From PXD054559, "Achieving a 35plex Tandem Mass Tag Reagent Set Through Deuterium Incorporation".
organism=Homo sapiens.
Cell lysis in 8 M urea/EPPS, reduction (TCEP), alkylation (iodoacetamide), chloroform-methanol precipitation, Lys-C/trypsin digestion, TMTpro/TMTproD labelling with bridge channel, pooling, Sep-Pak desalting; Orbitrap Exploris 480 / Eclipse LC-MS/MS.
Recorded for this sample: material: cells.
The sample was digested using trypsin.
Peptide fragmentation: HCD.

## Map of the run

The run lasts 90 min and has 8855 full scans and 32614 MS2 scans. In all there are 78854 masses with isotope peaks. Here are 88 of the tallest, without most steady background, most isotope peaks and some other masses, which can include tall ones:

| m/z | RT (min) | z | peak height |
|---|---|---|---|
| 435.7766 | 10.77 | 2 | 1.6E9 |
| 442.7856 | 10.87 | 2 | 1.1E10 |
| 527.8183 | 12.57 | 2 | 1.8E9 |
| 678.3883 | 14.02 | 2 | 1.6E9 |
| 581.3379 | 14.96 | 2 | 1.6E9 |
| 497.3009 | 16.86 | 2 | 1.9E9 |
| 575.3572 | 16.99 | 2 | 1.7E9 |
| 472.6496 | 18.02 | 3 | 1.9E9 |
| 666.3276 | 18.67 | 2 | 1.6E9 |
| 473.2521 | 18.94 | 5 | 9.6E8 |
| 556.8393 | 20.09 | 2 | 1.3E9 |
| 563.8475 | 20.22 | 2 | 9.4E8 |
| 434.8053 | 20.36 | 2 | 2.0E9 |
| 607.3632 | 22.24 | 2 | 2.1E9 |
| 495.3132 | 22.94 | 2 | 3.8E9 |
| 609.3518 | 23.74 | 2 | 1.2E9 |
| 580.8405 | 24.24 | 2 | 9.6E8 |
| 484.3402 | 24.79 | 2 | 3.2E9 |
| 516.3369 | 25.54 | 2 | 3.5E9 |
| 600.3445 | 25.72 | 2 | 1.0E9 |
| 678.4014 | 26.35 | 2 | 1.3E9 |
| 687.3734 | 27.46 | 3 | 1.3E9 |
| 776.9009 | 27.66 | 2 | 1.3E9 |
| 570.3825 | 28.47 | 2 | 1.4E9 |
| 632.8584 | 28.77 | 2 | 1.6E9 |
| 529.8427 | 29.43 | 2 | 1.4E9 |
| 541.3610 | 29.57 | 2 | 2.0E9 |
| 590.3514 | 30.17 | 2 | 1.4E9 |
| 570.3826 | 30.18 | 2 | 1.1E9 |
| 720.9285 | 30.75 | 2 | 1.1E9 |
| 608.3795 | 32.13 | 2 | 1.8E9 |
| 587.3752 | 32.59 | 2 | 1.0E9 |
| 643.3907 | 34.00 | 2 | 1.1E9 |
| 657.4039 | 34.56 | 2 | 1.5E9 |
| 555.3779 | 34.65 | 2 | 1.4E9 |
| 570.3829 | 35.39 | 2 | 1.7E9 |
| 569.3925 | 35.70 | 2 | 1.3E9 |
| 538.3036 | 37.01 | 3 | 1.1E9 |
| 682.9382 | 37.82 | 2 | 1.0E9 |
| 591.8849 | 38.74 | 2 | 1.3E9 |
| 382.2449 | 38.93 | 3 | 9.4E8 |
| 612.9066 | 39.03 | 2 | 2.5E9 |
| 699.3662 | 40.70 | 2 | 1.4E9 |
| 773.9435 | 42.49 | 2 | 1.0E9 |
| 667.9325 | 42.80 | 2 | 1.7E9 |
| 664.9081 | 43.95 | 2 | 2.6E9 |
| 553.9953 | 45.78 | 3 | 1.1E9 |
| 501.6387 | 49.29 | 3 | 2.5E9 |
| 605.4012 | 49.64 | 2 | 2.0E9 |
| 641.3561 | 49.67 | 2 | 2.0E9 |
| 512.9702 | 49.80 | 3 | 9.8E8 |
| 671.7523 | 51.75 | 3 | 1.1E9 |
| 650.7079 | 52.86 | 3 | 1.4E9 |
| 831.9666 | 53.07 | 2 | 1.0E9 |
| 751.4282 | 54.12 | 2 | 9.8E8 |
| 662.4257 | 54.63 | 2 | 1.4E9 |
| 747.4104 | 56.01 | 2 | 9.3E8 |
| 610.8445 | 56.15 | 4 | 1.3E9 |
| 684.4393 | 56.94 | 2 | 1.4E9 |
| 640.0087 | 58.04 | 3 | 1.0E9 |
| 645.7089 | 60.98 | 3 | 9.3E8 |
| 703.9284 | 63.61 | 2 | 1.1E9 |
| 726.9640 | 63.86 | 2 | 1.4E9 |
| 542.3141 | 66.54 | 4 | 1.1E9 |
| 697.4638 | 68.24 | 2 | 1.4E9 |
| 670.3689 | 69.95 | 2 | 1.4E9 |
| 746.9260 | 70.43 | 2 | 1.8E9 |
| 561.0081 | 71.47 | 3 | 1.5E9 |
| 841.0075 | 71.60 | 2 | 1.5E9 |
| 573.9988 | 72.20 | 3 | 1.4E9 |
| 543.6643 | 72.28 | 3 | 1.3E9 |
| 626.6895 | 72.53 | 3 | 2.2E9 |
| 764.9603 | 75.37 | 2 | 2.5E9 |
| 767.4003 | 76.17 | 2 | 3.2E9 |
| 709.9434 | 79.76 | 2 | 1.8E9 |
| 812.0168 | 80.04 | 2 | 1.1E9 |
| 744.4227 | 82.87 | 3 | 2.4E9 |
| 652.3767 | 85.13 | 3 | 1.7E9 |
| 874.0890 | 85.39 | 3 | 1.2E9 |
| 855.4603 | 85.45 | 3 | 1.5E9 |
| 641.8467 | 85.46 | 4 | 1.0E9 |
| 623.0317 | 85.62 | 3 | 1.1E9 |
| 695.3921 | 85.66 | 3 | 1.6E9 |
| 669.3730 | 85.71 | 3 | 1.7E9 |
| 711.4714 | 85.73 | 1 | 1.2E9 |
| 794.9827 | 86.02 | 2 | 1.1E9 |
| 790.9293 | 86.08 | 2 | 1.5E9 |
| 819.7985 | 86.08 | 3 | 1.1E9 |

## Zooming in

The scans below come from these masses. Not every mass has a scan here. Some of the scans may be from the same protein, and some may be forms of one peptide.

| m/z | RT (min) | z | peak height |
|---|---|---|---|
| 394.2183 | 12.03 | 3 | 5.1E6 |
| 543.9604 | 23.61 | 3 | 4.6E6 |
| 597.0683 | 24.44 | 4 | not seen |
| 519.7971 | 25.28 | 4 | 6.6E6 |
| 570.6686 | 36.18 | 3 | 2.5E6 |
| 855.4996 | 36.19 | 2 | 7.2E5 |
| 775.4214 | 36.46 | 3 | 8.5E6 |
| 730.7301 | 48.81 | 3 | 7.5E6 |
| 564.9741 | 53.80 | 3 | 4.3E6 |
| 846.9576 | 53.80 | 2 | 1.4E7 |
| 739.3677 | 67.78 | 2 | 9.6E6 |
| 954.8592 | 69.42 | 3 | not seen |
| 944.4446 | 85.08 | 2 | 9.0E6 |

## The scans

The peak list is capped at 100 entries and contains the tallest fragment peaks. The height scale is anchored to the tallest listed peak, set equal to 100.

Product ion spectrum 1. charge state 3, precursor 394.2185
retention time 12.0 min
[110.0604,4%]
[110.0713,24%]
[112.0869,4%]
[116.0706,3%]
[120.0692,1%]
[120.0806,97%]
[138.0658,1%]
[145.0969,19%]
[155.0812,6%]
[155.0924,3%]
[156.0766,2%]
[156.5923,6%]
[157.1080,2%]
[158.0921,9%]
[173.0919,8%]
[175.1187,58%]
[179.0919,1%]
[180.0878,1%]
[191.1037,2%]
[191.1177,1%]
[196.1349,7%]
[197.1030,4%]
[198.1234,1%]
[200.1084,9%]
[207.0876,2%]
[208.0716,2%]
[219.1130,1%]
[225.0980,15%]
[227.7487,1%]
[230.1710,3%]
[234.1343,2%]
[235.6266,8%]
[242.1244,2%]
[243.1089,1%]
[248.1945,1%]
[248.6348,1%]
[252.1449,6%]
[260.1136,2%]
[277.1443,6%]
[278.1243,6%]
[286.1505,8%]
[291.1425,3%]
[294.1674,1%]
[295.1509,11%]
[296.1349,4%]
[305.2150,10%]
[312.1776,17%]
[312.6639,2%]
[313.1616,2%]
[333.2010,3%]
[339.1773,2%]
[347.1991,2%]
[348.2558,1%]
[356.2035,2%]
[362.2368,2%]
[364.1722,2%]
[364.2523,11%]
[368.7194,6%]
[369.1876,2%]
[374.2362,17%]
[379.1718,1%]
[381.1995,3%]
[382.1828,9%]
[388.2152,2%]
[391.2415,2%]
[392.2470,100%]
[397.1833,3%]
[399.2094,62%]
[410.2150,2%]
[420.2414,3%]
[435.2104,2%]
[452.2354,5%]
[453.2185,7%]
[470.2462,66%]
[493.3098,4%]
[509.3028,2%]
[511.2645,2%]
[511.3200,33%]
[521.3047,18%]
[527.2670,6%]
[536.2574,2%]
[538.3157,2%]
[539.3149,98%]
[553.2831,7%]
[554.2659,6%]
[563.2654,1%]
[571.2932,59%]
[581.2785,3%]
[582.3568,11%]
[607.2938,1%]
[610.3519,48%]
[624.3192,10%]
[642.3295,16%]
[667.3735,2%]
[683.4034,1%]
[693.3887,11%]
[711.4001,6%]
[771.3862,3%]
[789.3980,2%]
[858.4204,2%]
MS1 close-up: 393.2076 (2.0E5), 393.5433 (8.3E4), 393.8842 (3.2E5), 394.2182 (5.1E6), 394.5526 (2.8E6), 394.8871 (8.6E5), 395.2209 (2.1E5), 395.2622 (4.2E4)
Candidate: (tmtpro)-SFATASHR - 99%
What each peak is:
mz,ion
392.2470,b1
539.3149,b2
120.0806,imm(F)
470.2462,y4
399.2094,y3
571.2932,y5
175.1187,y1
610.3519,b3
511.3200,a2
110.0713,imm(H)
145.0969,AT-CO internal
521.3047,b2-H2O
312.1776,y2
642.3295,y6
225.0980,SH internal
582.3568,a3
364.2523,a1
295.1509,y2-NH3
693.3887,b4-H2O
305.2150,intact tag
624.3192,y6-H2O
158.0921,y1-NH3
382.1828,y3-NH3
200.1084,y3²⁺
235.6266,y4²⁺
286.1505,y5²⁺
173.0919,AT internal
553.2831,y5-H2O
453.2185,y4-NH3
155.0812,AT-H2O internal
711.4001,b4
278.1243,ASH-H2O internal
156.5923,y2²⁺
554.2659,y5-NH3
277.1443,y5-H2O²⁺
452.2354,y4-H2O
112.0869,imm(R-NH3)
197.1030,SH-CO internal
296.1349,ASH internal
381.1995,y3-H2O
771.3862,y7-H2O
397.1833,TASH internal
388.2152,prec-H2O³⁺
157.1080,y1-H2O
191.1037,y3-H2O²⁺
789.3980,y7
207.0876,SH-H2O internal
312.6639,y6-H2O²⁺
683.4034,a4
191.1177,FA-CO internal
294.1674,y2-H2O
219.1130,FA internal

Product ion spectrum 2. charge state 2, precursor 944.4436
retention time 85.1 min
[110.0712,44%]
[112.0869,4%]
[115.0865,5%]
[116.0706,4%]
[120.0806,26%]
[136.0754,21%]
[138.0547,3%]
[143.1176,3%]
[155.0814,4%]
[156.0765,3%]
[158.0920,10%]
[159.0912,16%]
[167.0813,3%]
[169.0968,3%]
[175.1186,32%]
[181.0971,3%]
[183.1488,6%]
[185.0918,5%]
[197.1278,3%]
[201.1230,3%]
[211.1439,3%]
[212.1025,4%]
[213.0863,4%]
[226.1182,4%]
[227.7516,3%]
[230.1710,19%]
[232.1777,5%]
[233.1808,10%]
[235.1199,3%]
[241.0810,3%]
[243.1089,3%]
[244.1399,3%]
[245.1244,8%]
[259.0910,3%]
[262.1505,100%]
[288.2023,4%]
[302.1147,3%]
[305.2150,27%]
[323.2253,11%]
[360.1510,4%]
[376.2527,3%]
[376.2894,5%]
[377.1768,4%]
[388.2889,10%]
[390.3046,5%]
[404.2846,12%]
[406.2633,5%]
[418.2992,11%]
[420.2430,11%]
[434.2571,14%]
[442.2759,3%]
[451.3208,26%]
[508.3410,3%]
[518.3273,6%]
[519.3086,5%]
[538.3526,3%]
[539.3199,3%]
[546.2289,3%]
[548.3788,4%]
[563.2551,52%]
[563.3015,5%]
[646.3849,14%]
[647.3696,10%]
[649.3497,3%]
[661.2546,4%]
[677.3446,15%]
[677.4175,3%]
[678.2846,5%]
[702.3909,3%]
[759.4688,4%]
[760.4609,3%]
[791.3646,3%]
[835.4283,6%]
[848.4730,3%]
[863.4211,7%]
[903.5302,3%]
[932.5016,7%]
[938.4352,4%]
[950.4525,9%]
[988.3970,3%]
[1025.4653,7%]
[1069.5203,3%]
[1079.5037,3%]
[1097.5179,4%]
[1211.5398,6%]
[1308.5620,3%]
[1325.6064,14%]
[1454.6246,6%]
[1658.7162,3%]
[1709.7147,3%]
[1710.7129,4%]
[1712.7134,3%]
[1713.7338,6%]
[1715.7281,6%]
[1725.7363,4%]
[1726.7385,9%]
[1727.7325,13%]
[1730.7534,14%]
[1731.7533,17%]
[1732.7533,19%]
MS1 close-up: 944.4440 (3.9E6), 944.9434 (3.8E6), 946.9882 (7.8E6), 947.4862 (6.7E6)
Candidate: (tmtpro)-EENWSFLDWDSR - 99%
What each peak is:
mz,ion
262.1505,y2
563.2551,y4
175.1186,y1
305.2150,intact tag
120.0806,imm(F)
159.0912,imm(W)
677.3446,b3
434.2571,b1
1325.6064,y10
158.0920,y1-NH3
950.4525,b5
245.1244,y2-NH3
1025.4653,y8
863.4211,b4
1454.6246,y11
835.4283,a4
1211.5398,y9
406.2633,a1
678.2846,y5
563.3015,b2
360.1510,y3-NH3
1097.5179,b6
112.0869,imm(R-NH3)
377.1768,y3
938.4352,y7
661.2546,y5-NH3
791.3646,y6
1308.5620,y10-NH3
546.2289,y4-NH3
1079.5037,b6-H2O
1069.5203,a6
302.1147,DW internal
649.3497,a3
244.1399,y2-H2O

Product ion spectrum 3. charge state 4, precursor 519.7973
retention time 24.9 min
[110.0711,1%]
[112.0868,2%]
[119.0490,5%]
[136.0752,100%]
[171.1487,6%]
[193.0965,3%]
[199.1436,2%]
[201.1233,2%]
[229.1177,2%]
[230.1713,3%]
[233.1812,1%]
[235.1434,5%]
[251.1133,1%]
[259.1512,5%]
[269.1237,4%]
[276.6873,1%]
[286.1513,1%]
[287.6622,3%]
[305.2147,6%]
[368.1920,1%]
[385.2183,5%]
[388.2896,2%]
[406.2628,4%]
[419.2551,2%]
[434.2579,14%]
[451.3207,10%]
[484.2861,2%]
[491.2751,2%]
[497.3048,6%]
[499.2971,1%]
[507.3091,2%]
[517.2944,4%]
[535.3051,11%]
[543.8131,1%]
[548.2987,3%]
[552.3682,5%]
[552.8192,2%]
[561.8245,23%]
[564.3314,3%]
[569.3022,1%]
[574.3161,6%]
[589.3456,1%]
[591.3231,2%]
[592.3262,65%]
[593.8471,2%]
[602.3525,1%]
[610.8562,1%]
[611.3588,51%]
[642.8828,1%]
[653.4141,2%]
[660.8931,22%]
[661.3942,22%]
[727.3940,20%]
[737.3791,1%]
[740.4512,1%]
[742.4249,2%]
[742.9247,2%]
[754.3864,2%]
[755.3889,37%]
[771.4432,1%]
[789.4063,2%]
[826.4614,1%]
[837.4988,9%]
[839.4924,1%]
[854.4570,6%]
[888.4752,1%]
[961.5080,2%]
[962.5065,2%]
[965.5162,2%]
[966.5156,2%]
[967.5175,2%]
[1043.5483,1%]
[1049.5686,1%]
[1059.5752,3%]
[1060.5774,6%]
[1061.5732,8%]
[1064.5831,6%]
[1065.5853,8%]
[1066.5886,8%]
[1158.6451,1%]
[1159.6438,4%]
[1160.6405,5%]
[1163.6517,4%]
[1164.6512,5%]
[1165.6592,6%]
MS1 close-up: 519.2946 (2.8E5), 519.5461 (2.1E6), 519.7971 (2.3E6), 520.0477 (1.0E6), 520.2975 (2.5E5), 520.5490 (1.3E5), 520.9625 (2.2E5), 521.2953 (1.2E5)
Candidate: (tmtpro)-ETGYVVERPSTTK(tmtpro) selected as M+1 - 99%
What each peak is:
mz,ion
136.0752,imm(Y)
592.3262,b3
611.3588,y8²⁺
755.3889,b4
561.8245,y7²⁺
661.3942,y9²⁺ M+1
660.8931,y9²⁺
727.3940,a4
434.2579,b1
535.3051,b2
451.3207,y1
837.4988,y5
171.1487,VV-CO internal
574.3161,b3-H2O
854.4570,b5
305.2147,intact tag
497.3048,y6²⁺
552.3682,y2
385.2183,VER internal
517.2944,b2-H2O
406.2628,a1
564.3314,a3
484.2861,VVER internal
653.4141,y3
742.9247,y10²⁺ M+1
552.8192,y7-H2O²⁺
742.4249,y10²⁺
229.1177,VE internal
199.1436,VV internal
112.0868,imm(R-NH3)
201.1233,VE-CO internal
507.3091,a2
419.2551,y5²⁺
286.1513,ER internal
740.4512,y4
602.3525,y8-H2O²⁺
276.6873,y2²⁺
737.3791,b4-H2O
826.4614,a5

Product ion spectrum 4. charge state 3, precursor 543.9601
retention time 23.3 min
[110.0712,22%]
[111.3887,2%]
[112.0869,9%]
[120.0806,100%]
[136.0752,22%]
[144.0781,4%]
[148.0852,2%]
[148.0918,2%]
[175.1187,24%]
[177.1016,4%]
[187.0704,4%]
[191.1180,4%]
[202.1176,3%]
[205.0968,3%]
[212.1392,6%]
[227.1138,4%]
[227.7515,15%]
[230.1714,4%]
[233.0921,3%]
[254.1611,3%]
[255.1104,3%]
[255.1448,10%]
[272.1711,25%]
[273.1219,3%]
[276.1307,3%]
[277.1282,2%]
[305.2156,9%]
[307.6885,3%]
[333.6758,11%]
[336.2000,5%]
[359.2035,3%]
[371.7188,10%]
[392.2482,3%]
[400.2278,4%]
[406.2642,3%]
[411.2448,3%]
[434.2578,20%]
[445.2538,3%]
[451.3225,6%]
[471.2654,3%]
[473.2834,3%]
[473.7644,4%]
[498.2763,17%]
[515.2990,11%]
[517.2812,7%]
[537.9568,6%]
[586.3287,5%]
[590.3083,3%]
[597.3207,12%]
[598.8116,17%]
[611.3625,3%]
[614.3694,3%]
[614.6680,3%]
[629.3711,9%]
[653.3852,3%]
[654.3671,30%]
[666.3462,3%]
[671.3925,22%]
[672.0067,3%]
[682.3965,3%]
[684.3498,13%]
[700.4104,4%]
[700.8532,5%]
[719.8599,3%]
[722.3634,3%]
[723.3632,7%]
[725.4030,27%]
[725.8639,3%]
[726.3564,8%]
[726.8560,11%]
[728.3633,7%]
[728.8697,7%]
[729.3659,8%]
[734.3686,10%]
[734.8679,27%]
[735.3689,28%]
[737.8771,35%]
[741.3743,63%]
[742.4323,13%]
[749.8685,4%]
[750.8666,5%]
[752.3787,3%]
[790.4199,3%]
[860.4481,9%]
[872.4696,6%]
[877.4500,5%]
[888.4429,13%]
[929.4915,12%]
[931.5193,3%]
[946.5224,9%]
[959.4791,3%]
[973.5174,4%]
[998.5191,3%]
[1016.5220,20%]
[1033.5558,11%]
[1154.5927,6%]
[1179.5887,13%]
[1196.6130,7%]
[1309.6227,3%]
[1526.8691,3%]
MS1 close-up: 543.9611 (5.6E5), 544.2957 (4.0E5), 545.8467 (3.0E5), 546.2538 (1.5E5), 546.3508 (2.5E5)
Candidate: (tmtpro)-EYSGFAGVSRPR - 99%
What each peak is:
mz,ion
120.0806,imm(F)
741.3743,b4
654.3671,y6-NH3
725.4030,y7-NH3
272.1711,y2
175.1187,y1
671.3925,y6
136.0752,imm(Y)
1016.5220,y10-NH3
434.2578,b1
598.8116,y11²⁺
498.2763,y4-NH3
684.3498,b3
888.4429,b5
742.4323,y7
1179.5887,y11-NH3
597.3207,b2
929.4915,y9-NH3
1033.5558,y10
515.2990,y4
255.1448,y2-NH3
371.7188,y7²⁺
112.0869,imm(R-NH3)
946.5224,y9
305.2156,intact tag
860.4481,a5
517.2812,y10²⁺
1196.6130,y11
723.3632,b4-H2O
872.4696,y8-NH3
537.9568,prec-H2O³⁺
336.2000,y6²⁺
473.7644,y9²⁺
400.2278,GVSR internal
177.1016,GF-CO internal
719.8599,b11-NH3²⁺
666.3462,b3-H2O
205.0968,GF internal
406.2642,a1
411.2448,y3-NH3
445.2538,y8²⁺
254.1611,y2-H2O
653.3852,y6-H2O
307.6885,y5²⁺
614.3694,y5
959.4791,b6

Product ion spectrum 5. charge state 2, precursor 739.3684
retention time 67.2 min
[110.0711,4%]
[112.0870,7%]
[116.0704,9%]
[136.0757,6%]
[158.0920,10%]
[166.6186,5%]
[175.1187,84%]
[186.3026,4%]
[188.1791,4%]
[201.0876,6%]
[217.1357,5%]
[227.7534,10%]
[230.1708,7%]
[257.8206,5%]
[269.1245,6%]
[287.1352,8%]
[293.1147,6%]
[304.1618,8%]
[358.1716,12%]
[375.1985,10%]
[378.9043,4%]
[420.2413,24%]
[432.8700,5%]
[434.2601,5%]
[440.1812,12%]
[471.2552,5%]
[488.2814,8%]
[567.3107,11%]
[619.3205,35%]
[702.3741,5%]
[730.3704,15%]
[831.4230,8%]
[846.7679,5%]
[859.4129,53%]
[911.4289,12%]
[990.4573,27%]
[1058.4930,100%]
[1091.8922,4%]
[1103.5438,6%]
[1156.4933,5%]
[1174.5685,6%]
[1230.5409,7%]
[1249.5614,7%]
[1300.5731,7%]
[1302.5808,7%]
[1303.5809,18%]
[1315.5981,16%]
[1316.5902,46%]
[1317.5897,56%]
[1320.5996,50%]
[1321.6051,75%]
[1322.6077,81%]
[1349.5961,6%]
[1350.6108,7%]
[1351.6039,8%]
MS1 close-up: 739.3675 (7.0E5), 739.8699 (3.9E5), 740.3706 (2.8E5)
Candidate: (tmtpro)-DFYEMLAER - 99%
What each peak is:
mz,ion
1058.4930,y8
175.1187,y1
859.4129,b4
619.3205,y5
990.4573,b5
420.2413,b1
730.3704,b3
911.4289,y7
440.1812,FYE internal
358.1716,y3-NH3
567.3107,b2
158.0920,y1-NH3
375.1985,y3
287.1352,y2-NH3
488.2814,y4
831.4230,a4
304.1618,y2
112.0870,imm(R-NH3)
1103.5438,b6
293.1147,YE internal
1174.5685,b7
136.0757,imm(Y)
201.0876,AE internal
471.2552,y4-NH3
702.3741,a3

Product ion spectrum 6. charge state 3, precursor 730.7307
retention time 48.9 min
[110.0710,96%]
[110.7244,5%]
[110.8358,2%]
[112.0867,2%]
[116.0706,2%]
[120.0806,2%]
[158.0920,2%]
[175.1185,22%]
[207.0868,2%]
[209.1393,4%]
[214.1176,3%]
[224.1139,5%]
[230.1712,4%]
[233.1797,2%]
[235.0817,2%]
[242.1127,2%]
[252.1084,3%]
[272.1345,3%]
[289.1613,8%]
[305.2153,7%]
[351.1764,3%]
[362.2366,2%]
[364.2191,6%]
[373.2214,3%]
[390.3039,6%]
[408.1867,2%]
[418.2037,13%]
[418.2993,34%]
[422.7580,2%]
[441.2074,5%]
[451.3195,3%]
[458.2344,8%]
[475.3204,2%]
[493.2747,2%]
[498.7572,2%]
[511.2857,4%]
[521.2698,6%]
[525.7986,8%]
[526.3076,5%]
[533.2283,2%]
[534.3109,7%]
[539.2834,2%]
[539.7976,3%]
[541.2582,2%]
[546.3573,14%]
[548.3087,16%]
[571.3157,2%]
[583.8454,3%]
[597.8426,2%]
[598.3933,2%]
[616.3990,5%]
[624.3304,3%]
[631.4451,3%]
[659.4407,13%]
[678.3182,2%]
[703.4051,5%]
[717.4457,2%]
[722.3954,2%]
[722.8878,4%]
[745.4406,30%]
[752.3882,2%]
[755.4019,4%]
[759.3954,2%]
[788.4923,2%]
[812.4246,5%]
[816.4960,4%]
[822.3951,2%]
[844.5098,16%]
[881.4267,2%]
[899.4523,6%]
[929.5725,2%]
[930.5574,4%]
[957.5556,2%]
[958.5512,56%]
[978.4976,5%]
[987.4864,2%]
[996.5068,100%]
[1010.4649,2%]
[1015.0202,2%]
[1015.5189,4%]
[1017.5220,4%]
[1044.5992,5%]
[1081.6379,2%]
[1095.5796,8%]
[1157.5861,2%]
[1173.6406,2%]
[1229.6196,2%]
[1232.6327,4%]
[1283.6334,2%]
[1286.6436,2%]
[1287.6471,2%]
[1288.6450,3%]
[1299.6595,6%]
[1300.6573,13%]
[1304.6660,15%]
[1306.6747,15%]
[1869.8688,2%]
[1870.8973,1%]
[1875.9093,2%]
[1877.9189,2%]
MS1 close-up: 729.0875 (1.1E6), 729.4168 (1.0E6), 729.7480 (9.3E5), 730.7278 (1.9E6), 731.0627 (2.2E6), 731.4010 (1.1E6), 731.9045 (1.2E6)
Candidate: (tmtpro)-LPTEVNHVPSGPSIPADR - 99%
What each peak is:
mz,ion
996.5068,y10
110.0710,imm(H)
958.5512,b6
418.2993,b1
745.4406,b4
175.1185,y1
548.3087,b7²⁺
844.5098,b5
458.2344,y4
1095.5796,y11
305.2153,intact tag
899.4523,y9
390.3039,a1
812.4246,y8
616.3990,b3
441.2074,y4-NH3
978.4976,y10-H2O
224.1139,NH-CO internal
755.4019,y7
930.5574,a6
1232.6327,y12
252.1084,NH internal
539.7976,b7-NH3²⁺
351.1764,VNH internal
214.1176,VN internal
272.1345,y2-H2O
539.2834,y11-H2O²⁺
112.0867,imm(R-NH3)
598.3933,b3-H2O
541.2582,PTEVN internal
158.0920,y1-NH3
571.3157,y5
678.3182,PTEVNH internal
597.8426,b8²⁺
717.4457,a4
498.7572,y10²⁺
242.1127,PSG internal

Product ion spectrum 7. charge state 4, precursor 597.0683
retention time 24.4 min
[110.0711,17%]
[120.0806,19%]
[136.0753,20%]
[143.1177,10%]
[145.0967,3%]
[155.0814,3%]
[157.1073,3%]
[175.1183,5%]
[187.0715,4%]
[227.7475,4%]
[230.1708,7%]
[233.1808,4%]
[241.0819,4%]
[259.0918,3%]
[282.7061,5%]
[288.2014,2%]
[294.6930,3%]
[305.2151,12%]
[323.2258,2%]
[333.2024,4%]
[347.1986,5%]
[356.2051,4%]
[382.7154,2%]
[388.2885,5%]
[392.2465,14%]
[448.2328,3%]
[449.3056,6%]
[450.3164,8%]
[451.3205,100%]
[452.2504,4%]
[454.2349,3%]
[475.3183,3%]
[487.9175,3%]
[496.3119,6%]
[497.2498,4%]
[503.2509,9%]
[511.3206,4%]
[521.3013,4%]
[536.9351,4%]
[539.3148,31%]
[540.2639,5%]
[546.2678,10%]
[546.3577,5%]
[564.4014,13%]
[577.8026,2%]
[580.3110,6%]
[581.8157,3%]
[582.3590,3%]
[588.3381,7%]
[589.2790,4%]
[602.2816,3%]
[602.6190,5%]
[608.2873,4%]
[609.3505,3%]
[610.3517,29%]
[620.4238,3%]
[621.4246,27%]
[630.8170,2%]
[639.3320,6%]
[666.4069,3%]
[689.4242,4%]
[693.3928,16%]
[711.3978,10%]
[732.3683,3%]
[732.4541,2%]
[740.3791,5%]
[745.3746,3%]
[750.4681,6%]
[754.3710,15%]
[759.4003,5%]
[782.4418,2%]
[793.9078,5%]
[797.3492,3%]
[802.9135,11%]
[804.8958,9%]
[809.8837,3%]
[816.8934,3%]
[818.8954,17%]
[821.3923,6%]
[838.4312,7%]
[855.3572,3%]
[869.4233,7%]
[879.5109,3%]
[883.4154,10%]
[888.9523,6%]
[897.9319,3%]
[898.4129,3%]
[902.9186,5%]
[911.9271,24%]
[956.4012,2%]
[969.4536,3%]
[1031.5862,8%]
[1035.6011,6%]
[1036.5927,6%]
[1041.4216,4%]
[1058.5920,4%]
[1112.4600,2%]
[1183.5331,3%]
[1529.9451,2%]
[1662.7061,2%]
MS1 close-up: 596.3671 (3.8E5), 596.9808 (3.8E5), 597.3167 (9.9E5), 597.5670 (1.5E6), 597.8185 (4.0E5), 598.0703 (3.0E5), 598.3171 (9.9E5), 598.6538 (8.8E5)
Against scan 1, this peptide measures about 1204.61 Da heavier. Shared peaks include scan 1's b1, b2, b3 and b4.
Candidate: (tmtpro)-SFATASHRNTEEEGLK(tmtpro) - 90%
What each peak is:
mz,ion
451.3205,y1
539.3148,b2
610.3517,b3
621.4246,y3
120.0806,imm(F)
110.0711,imm(H)
693.3928,b4-H2O
392.2465,b1
564.4014,y2
305.2151,intact tag
711.3978,b4
750.4681,y4
282.7061,y2²⁺
793.9078,y11-NH3²⁺
902.9186,b14-NH3²⁺
521.3013,b2-H2O
511.3206,a2
187.0715,EG internal
241.0819,EE-H2O internal
745.3746,b11-NH3²⁺
581.8157,b8²⁺
582.3590,a3
879.5109,y5
259.0918,EE internal
732.4541,y4-H2O
782.4418,b5

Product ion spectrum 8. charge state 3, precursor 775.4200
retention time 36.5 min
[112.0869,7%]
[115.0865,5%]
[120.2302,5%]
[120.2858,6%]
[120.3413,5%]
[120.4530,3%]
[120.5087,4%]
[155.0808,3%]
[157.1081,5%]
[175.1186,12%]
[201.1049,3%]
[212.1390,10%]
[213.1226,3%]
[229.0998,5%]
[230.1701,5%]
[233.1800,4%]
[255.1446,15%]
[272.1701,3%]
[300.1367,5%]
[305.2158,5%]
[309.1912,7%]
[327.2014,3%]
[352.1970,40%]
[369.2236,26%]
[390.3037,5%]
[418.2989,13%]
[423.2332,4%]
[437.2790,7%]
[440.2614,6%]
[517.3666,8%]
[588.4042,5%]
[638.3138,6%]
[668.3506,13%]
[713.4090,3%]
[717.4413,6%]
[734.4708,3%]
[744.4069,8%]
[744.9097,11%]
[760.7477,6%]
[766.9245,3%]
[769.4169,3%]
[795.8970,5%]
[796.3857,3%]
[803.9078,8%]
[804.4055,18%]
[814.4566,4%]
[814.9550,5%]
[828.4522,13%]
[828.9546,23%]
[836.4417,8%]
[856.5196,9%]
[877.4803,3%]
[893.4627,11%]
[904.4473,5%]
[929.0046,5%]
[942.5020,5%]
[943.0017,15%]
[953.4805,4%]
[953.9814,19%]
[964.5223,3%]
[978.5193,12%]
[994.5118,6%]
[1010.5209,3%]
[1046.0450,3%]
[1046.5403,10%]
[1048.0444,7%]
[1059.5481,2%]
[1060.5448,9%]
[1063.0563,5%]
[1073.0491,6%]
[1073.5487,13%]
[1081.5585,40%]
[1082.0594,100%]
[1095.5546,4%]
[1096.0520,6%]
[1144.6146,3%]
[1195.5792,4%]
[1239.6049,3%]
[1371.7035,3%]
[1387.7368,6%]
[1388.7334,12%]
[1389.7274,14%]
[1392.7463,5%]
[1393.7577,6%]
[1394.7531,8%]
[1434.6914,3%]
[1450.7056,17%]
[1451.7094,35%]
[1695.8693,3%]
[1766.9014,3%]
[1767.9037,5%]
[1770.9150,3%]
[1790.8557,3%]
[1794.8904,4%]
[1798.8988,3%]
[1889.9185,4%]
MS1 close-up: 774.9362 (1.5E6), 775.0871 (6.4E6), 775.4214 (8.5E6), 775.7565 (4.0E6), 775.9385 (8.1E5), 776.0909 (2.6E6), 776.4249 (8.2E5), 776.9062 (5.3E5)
Candidate: (tmtpro)-IVAERPGTN(deam)STGPAPMAPPR - 65%; or (tmtpro)-IVAERPGTNSTGPAPMAPPR selected as M+1 - 25%
What each peak is for the leading candidate:
mz,ion
1081.5585,y11
352.1970,y3-NH3
1451.7094,y15
369.2236,y3
828.9546,b14²⁺
953.9814,y19²⁺
804.4055,y16²⁺
943.0017,b16²⁺
255.1446,y2-NH3
418.2989,b1
668.3506,y6
978.5193,b17²⁺
175.1186,y1
893.4627,y9
744.9097,b12²⁺
856.5196,b5-NH3
836.4417,y8
517.3666,b2
437.2790,b5²⁺
112.0869,imm(R-NH3)
994.5118,y10
440.2614,y4
717.4413,b4
229.0998,PM internal
588.4042,b3
300.1367,APM internal
904.4473,y18²⁺
305.2158,intact tag
795.8970,y16-NH3²⁺
390.3037,a1
157.1081,y1-H2O
1889.9185,y19-NH3
423.2332,y4-NH3
1434.6914,y15-NH3
1790.8557,y18-NH3
877.4803,b15²⁺
155.0808,PG internal
769.4169,prec-H2O³⁺
201.1049,PM-CO internal
272.1701,y2

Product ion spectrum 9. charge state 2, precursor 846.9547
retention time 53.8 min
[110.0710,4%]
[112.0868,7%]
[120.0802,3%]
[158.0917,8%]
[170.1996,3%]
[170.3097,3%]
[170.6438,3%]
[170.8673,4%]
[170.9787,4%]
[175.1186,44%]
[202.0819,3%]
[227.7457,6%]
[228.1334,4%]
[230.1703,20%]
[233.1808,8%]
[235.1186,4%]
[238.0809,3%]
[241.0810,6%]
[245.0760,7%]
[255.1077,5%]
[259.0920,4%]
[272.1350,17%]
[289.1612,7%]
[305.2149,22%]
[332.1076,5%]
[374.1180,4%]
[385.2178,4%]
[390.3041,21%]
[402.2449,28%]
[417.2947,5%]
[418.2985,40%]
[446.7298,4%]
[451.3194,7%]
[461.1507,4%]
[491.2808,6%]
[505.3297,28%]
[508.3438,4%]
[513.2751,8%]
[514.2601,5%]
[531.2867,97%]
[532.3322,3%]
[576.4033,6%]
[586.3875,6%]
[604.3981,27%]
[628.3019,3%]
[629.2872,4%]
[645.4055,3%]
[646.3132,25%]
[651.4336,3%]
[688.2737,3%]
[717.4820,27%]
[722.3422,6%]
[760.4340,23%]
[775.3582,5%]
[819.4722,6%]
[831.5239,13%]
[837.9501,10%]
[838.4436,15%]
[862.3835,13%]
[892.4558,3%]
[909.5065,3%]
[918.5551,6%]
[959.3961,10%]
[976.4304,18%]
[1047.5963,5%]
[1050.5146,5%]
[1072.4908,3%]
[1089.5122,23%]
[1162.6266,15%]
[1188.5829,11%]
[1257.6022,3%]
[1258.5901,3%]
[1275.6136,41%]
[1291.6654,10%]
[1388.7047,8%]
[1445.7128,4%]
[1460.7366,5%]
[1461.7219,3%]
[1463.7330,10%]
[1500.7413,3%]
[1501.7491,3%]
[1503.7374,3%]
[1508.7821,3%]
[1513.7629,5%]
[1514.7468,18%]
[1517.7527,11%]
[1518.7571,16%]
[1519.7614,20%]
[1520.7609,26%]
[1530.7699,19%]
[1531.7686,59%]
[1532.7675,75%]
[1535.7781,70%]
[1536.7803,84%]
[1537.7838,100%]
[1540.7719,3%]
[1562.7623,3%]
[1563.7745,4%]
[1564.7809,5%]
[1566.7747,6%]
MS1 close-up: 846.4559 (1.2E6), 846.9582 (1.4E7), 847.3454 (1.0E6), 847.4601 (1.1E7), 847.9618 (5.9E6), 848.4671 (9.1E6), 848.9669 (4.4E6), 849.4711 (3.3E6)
Candidate: (tmtpro)-LSVLNSEDELNR - 99%
What each peak is:
mz,ion
531.2867,y4
175.1186,y1
1275.6136,y11
418.2985,b1
505.3297,b2
402.2449,y3
717.4820,b4
604.3981,b3
646.3132,y5
1089.5122,y9
305.2149,intact tag
390.3041,a1
976.4304,y8
272.1350,y2-NH3
1162.6266,b8
838.4436,prec-NH3²⁺
862.3835,y7
831.5239,b5
1188.5829,y10
1291.6654,b9
837.9501,prec-H2O²⁺
959.3961,y8-NH3
158.0917,y1-NH3
513.2751,y4-H2O
289.1612,y2
112.0868,imm(R-NH3)
245.0760,ED internal
576.4033,a3
918.5551,b6
586.3875,b3-H2O
1047.5963,b7
332.1076,SED internal
514.2601,y4-NH3
775.3582,y6
228.1334,LN internal
374.1180,EDE internal
385.2178,y3-NH3
629.2872,y5-NH3
461.1507,SEDE internal
1257.6022,y11-H2O
1072.4908,y9-NH3
202.0819,NS internal
1258.5901,y11-NH3
628.3019,y5-H2O

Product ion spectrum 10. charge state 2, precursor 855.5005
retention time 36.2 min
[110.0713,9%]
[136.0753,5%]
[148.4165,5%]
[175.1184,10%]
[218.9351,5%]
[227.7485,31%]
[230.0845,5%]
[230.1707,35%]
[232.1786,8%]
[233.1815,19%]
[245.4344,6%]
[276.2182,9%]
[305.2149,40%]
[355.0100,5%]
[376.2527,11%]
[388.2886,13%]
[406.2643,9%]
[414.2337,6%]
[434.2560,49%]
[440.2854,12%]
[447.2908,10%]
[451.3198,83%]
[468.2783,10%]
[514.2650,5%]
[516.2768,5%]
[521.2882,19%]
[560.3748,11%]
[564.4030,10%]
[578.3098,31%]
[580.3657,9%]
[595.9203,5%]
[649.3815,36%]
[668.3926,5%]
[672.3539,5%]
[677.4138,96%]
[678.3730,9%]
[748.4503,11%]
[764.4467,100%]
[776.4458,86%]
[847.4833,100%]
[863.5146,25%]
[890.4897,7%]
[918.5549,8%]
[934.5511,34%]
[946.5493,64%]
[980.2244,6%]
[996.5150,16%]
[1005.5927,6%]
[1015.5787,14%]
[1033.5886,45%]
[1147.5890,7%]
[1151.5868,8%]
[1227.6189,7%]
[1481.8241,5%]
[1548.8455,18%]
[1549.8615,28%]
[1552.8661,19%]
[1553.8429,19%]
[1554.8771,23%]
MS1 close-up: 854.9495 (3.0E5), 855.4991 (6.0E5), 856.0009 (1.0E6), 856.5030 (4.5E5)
Candidate: (tmtpro)-ESGVVAVSPEK(tmtpro) - 99%
What each peak is:
mz,ion
764.4467,y4
847.4833,b6
677.4138,y3
776.4458,b5
451.3198,y1
946.5493,b7
434.2560,b1
1033.5886,b8
305.2149,intact tag
934.5511,y6
578.3098,b3
863.5146,y5
521.2882,b2
1015.5787,b8-H2O
748.4503,a5
580.3657,y2
406.2643,a1
918.5549,a7
1005.5927,a8

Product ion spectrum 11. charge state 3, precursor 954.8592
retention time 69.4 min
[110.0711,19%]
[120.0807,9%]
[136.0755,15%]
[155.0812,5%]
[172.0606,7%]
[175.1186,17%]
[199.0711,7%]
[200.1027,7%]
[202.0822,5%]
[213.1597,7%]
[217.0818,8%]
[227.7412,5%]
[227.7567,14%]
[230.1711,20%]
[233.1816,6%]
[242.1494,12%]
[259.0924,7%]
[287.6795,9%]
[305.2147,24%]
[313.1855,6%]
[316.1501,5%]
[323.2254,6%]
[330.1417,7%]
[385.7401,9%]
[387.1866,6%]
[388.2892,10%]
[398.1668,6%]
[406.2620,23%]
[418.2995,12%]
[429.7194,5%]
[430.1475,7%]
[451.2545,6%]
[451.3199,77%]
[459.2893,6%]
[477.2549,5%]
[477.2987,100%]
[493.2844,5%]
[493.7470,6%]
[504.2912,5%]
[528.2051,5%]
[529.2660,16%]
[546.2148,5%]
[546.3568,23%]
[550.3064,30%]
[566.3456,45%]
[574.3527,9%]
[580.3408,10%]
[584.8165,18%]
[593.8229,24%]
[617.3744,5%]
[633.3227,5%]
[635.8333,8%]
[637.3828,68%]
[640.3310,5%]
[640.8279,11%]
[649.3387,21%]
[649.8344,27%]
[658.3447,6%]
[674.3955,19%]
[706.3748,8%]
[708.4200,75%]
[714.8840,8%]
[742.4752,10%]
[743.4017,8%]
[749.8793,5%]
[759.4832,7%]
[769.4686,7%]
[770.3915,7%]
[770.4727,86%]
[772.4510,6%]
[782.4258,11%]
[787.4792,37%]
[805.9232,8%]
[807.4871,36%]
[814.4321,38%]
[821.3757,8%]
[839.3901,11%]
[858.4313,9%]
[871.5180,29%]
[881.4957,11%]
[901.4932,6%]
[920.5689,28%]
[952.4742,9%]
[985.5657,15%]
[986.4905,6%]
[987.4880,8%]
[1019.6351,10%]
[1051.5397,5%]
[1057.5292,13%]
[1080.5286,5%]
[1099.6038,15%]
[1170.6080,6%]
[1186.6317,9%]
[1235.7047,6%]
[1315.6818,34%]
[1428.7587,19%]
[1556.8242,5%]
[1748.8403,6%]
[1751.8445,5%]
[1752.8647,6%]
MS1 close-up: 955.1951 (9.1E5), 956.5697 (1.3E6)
Candidate: (tmtpro)-TAPPVTNNSEIQASEVLVAADK(tmtpro) - 99%
What each peak is:
mz,ion
477.2987,b2
770.4727,b5
451.3199,y1
708.4200,y4
637.3828,y3
566.3456,y2
807.4871,y5
1315.6818,b10
871.5180,b6
920.5689,y6
305.2147,intact tag
406.2620,b1
546.3568,a3
1428.7587,b11
985.5657,b7
1099.6038,b8
242.1494,IQ internal
1019.6351,y7
742.4752,a5
1186.6317,b9
574.3527,b3
217.0818,SE internal
213.1597,VL internal
200.1027,QA internal
199.0711,SE-H2O internal
330.1417,TNN internal
387.1866,ASEV internal
459.2893,b2-H2O
313.1855,IQA internal
1235.7047,y9
202.0822,NS internal
1556.8242,b12
316.1501,SEV internal

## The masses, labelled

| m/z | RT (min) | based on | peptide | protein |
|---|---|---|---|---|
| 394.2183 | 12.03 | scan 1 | (tmtpro)-SFATASHR | BCLAF1 |
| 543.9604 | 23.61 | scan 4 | (tmtpro)-EYSGFAGVSRPR | BCLAF1 |
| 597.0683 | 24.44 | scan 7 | (tmtpro)-SFATASHRNTEEEGLK(tmtpro) | BCLAF1 |
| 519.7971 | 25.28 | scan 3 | (tmtpro)-ETGYVVERPSTTK(tmtpro) selected as M+1 | BCLAF1 |
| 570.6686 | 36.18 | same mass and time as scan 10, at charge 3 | (tmtpro)-ESGVVAVSPEK(tmtpro) | SPEN |
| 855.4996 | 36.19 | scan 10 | (tmtpro)-ESGVVAVSPEK(tmtpro) | SPEN |
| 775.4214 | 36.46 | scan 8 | (tmtpro)-IVAERPGTN(deam)STGPAPMAPPR (uncertain) | TRIM28 |
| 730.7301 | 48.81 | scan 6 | (tmtpro)-LPTEVNHVPSGPSIPADR | SPEN |
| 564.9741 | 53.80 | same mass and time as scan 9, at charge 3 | (tmtpro)-LSVLNSEDELNR | SPEN |
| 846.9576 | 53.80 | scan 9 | (tmtpro)-LSVLNSEDELNR | SPEN |
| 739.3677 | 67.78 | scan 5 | (tmtpro)-DFYEMLAER | SPEN |
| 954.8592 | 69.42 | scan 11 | (tmtpro)-TAPPVTNNSEIQASEVLVAADK(tmtpro) | SPEN |
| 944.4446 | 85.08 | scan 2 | (tmtpro)-EENWSFLDWDSR | SPEN |

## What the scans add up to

- Scans 1, 3, 4 and 7: 4 peptides of Bcl-2-associated transcription factor 1 (BCLAF1, Q9NYF8). These scans cover residues 422-437, 463-475 and 785-796 of its 920 residues.
- Scans 2, 5, 6, 9, 10 and 11: 6 peptides of Msx2-interacting protein (SPEN, Q96T58). These scans cover residues 608-616, 1328-1339, 1459-1470, 2113-2123, 2586-2607 and 2994-3011 of its 3664 residues.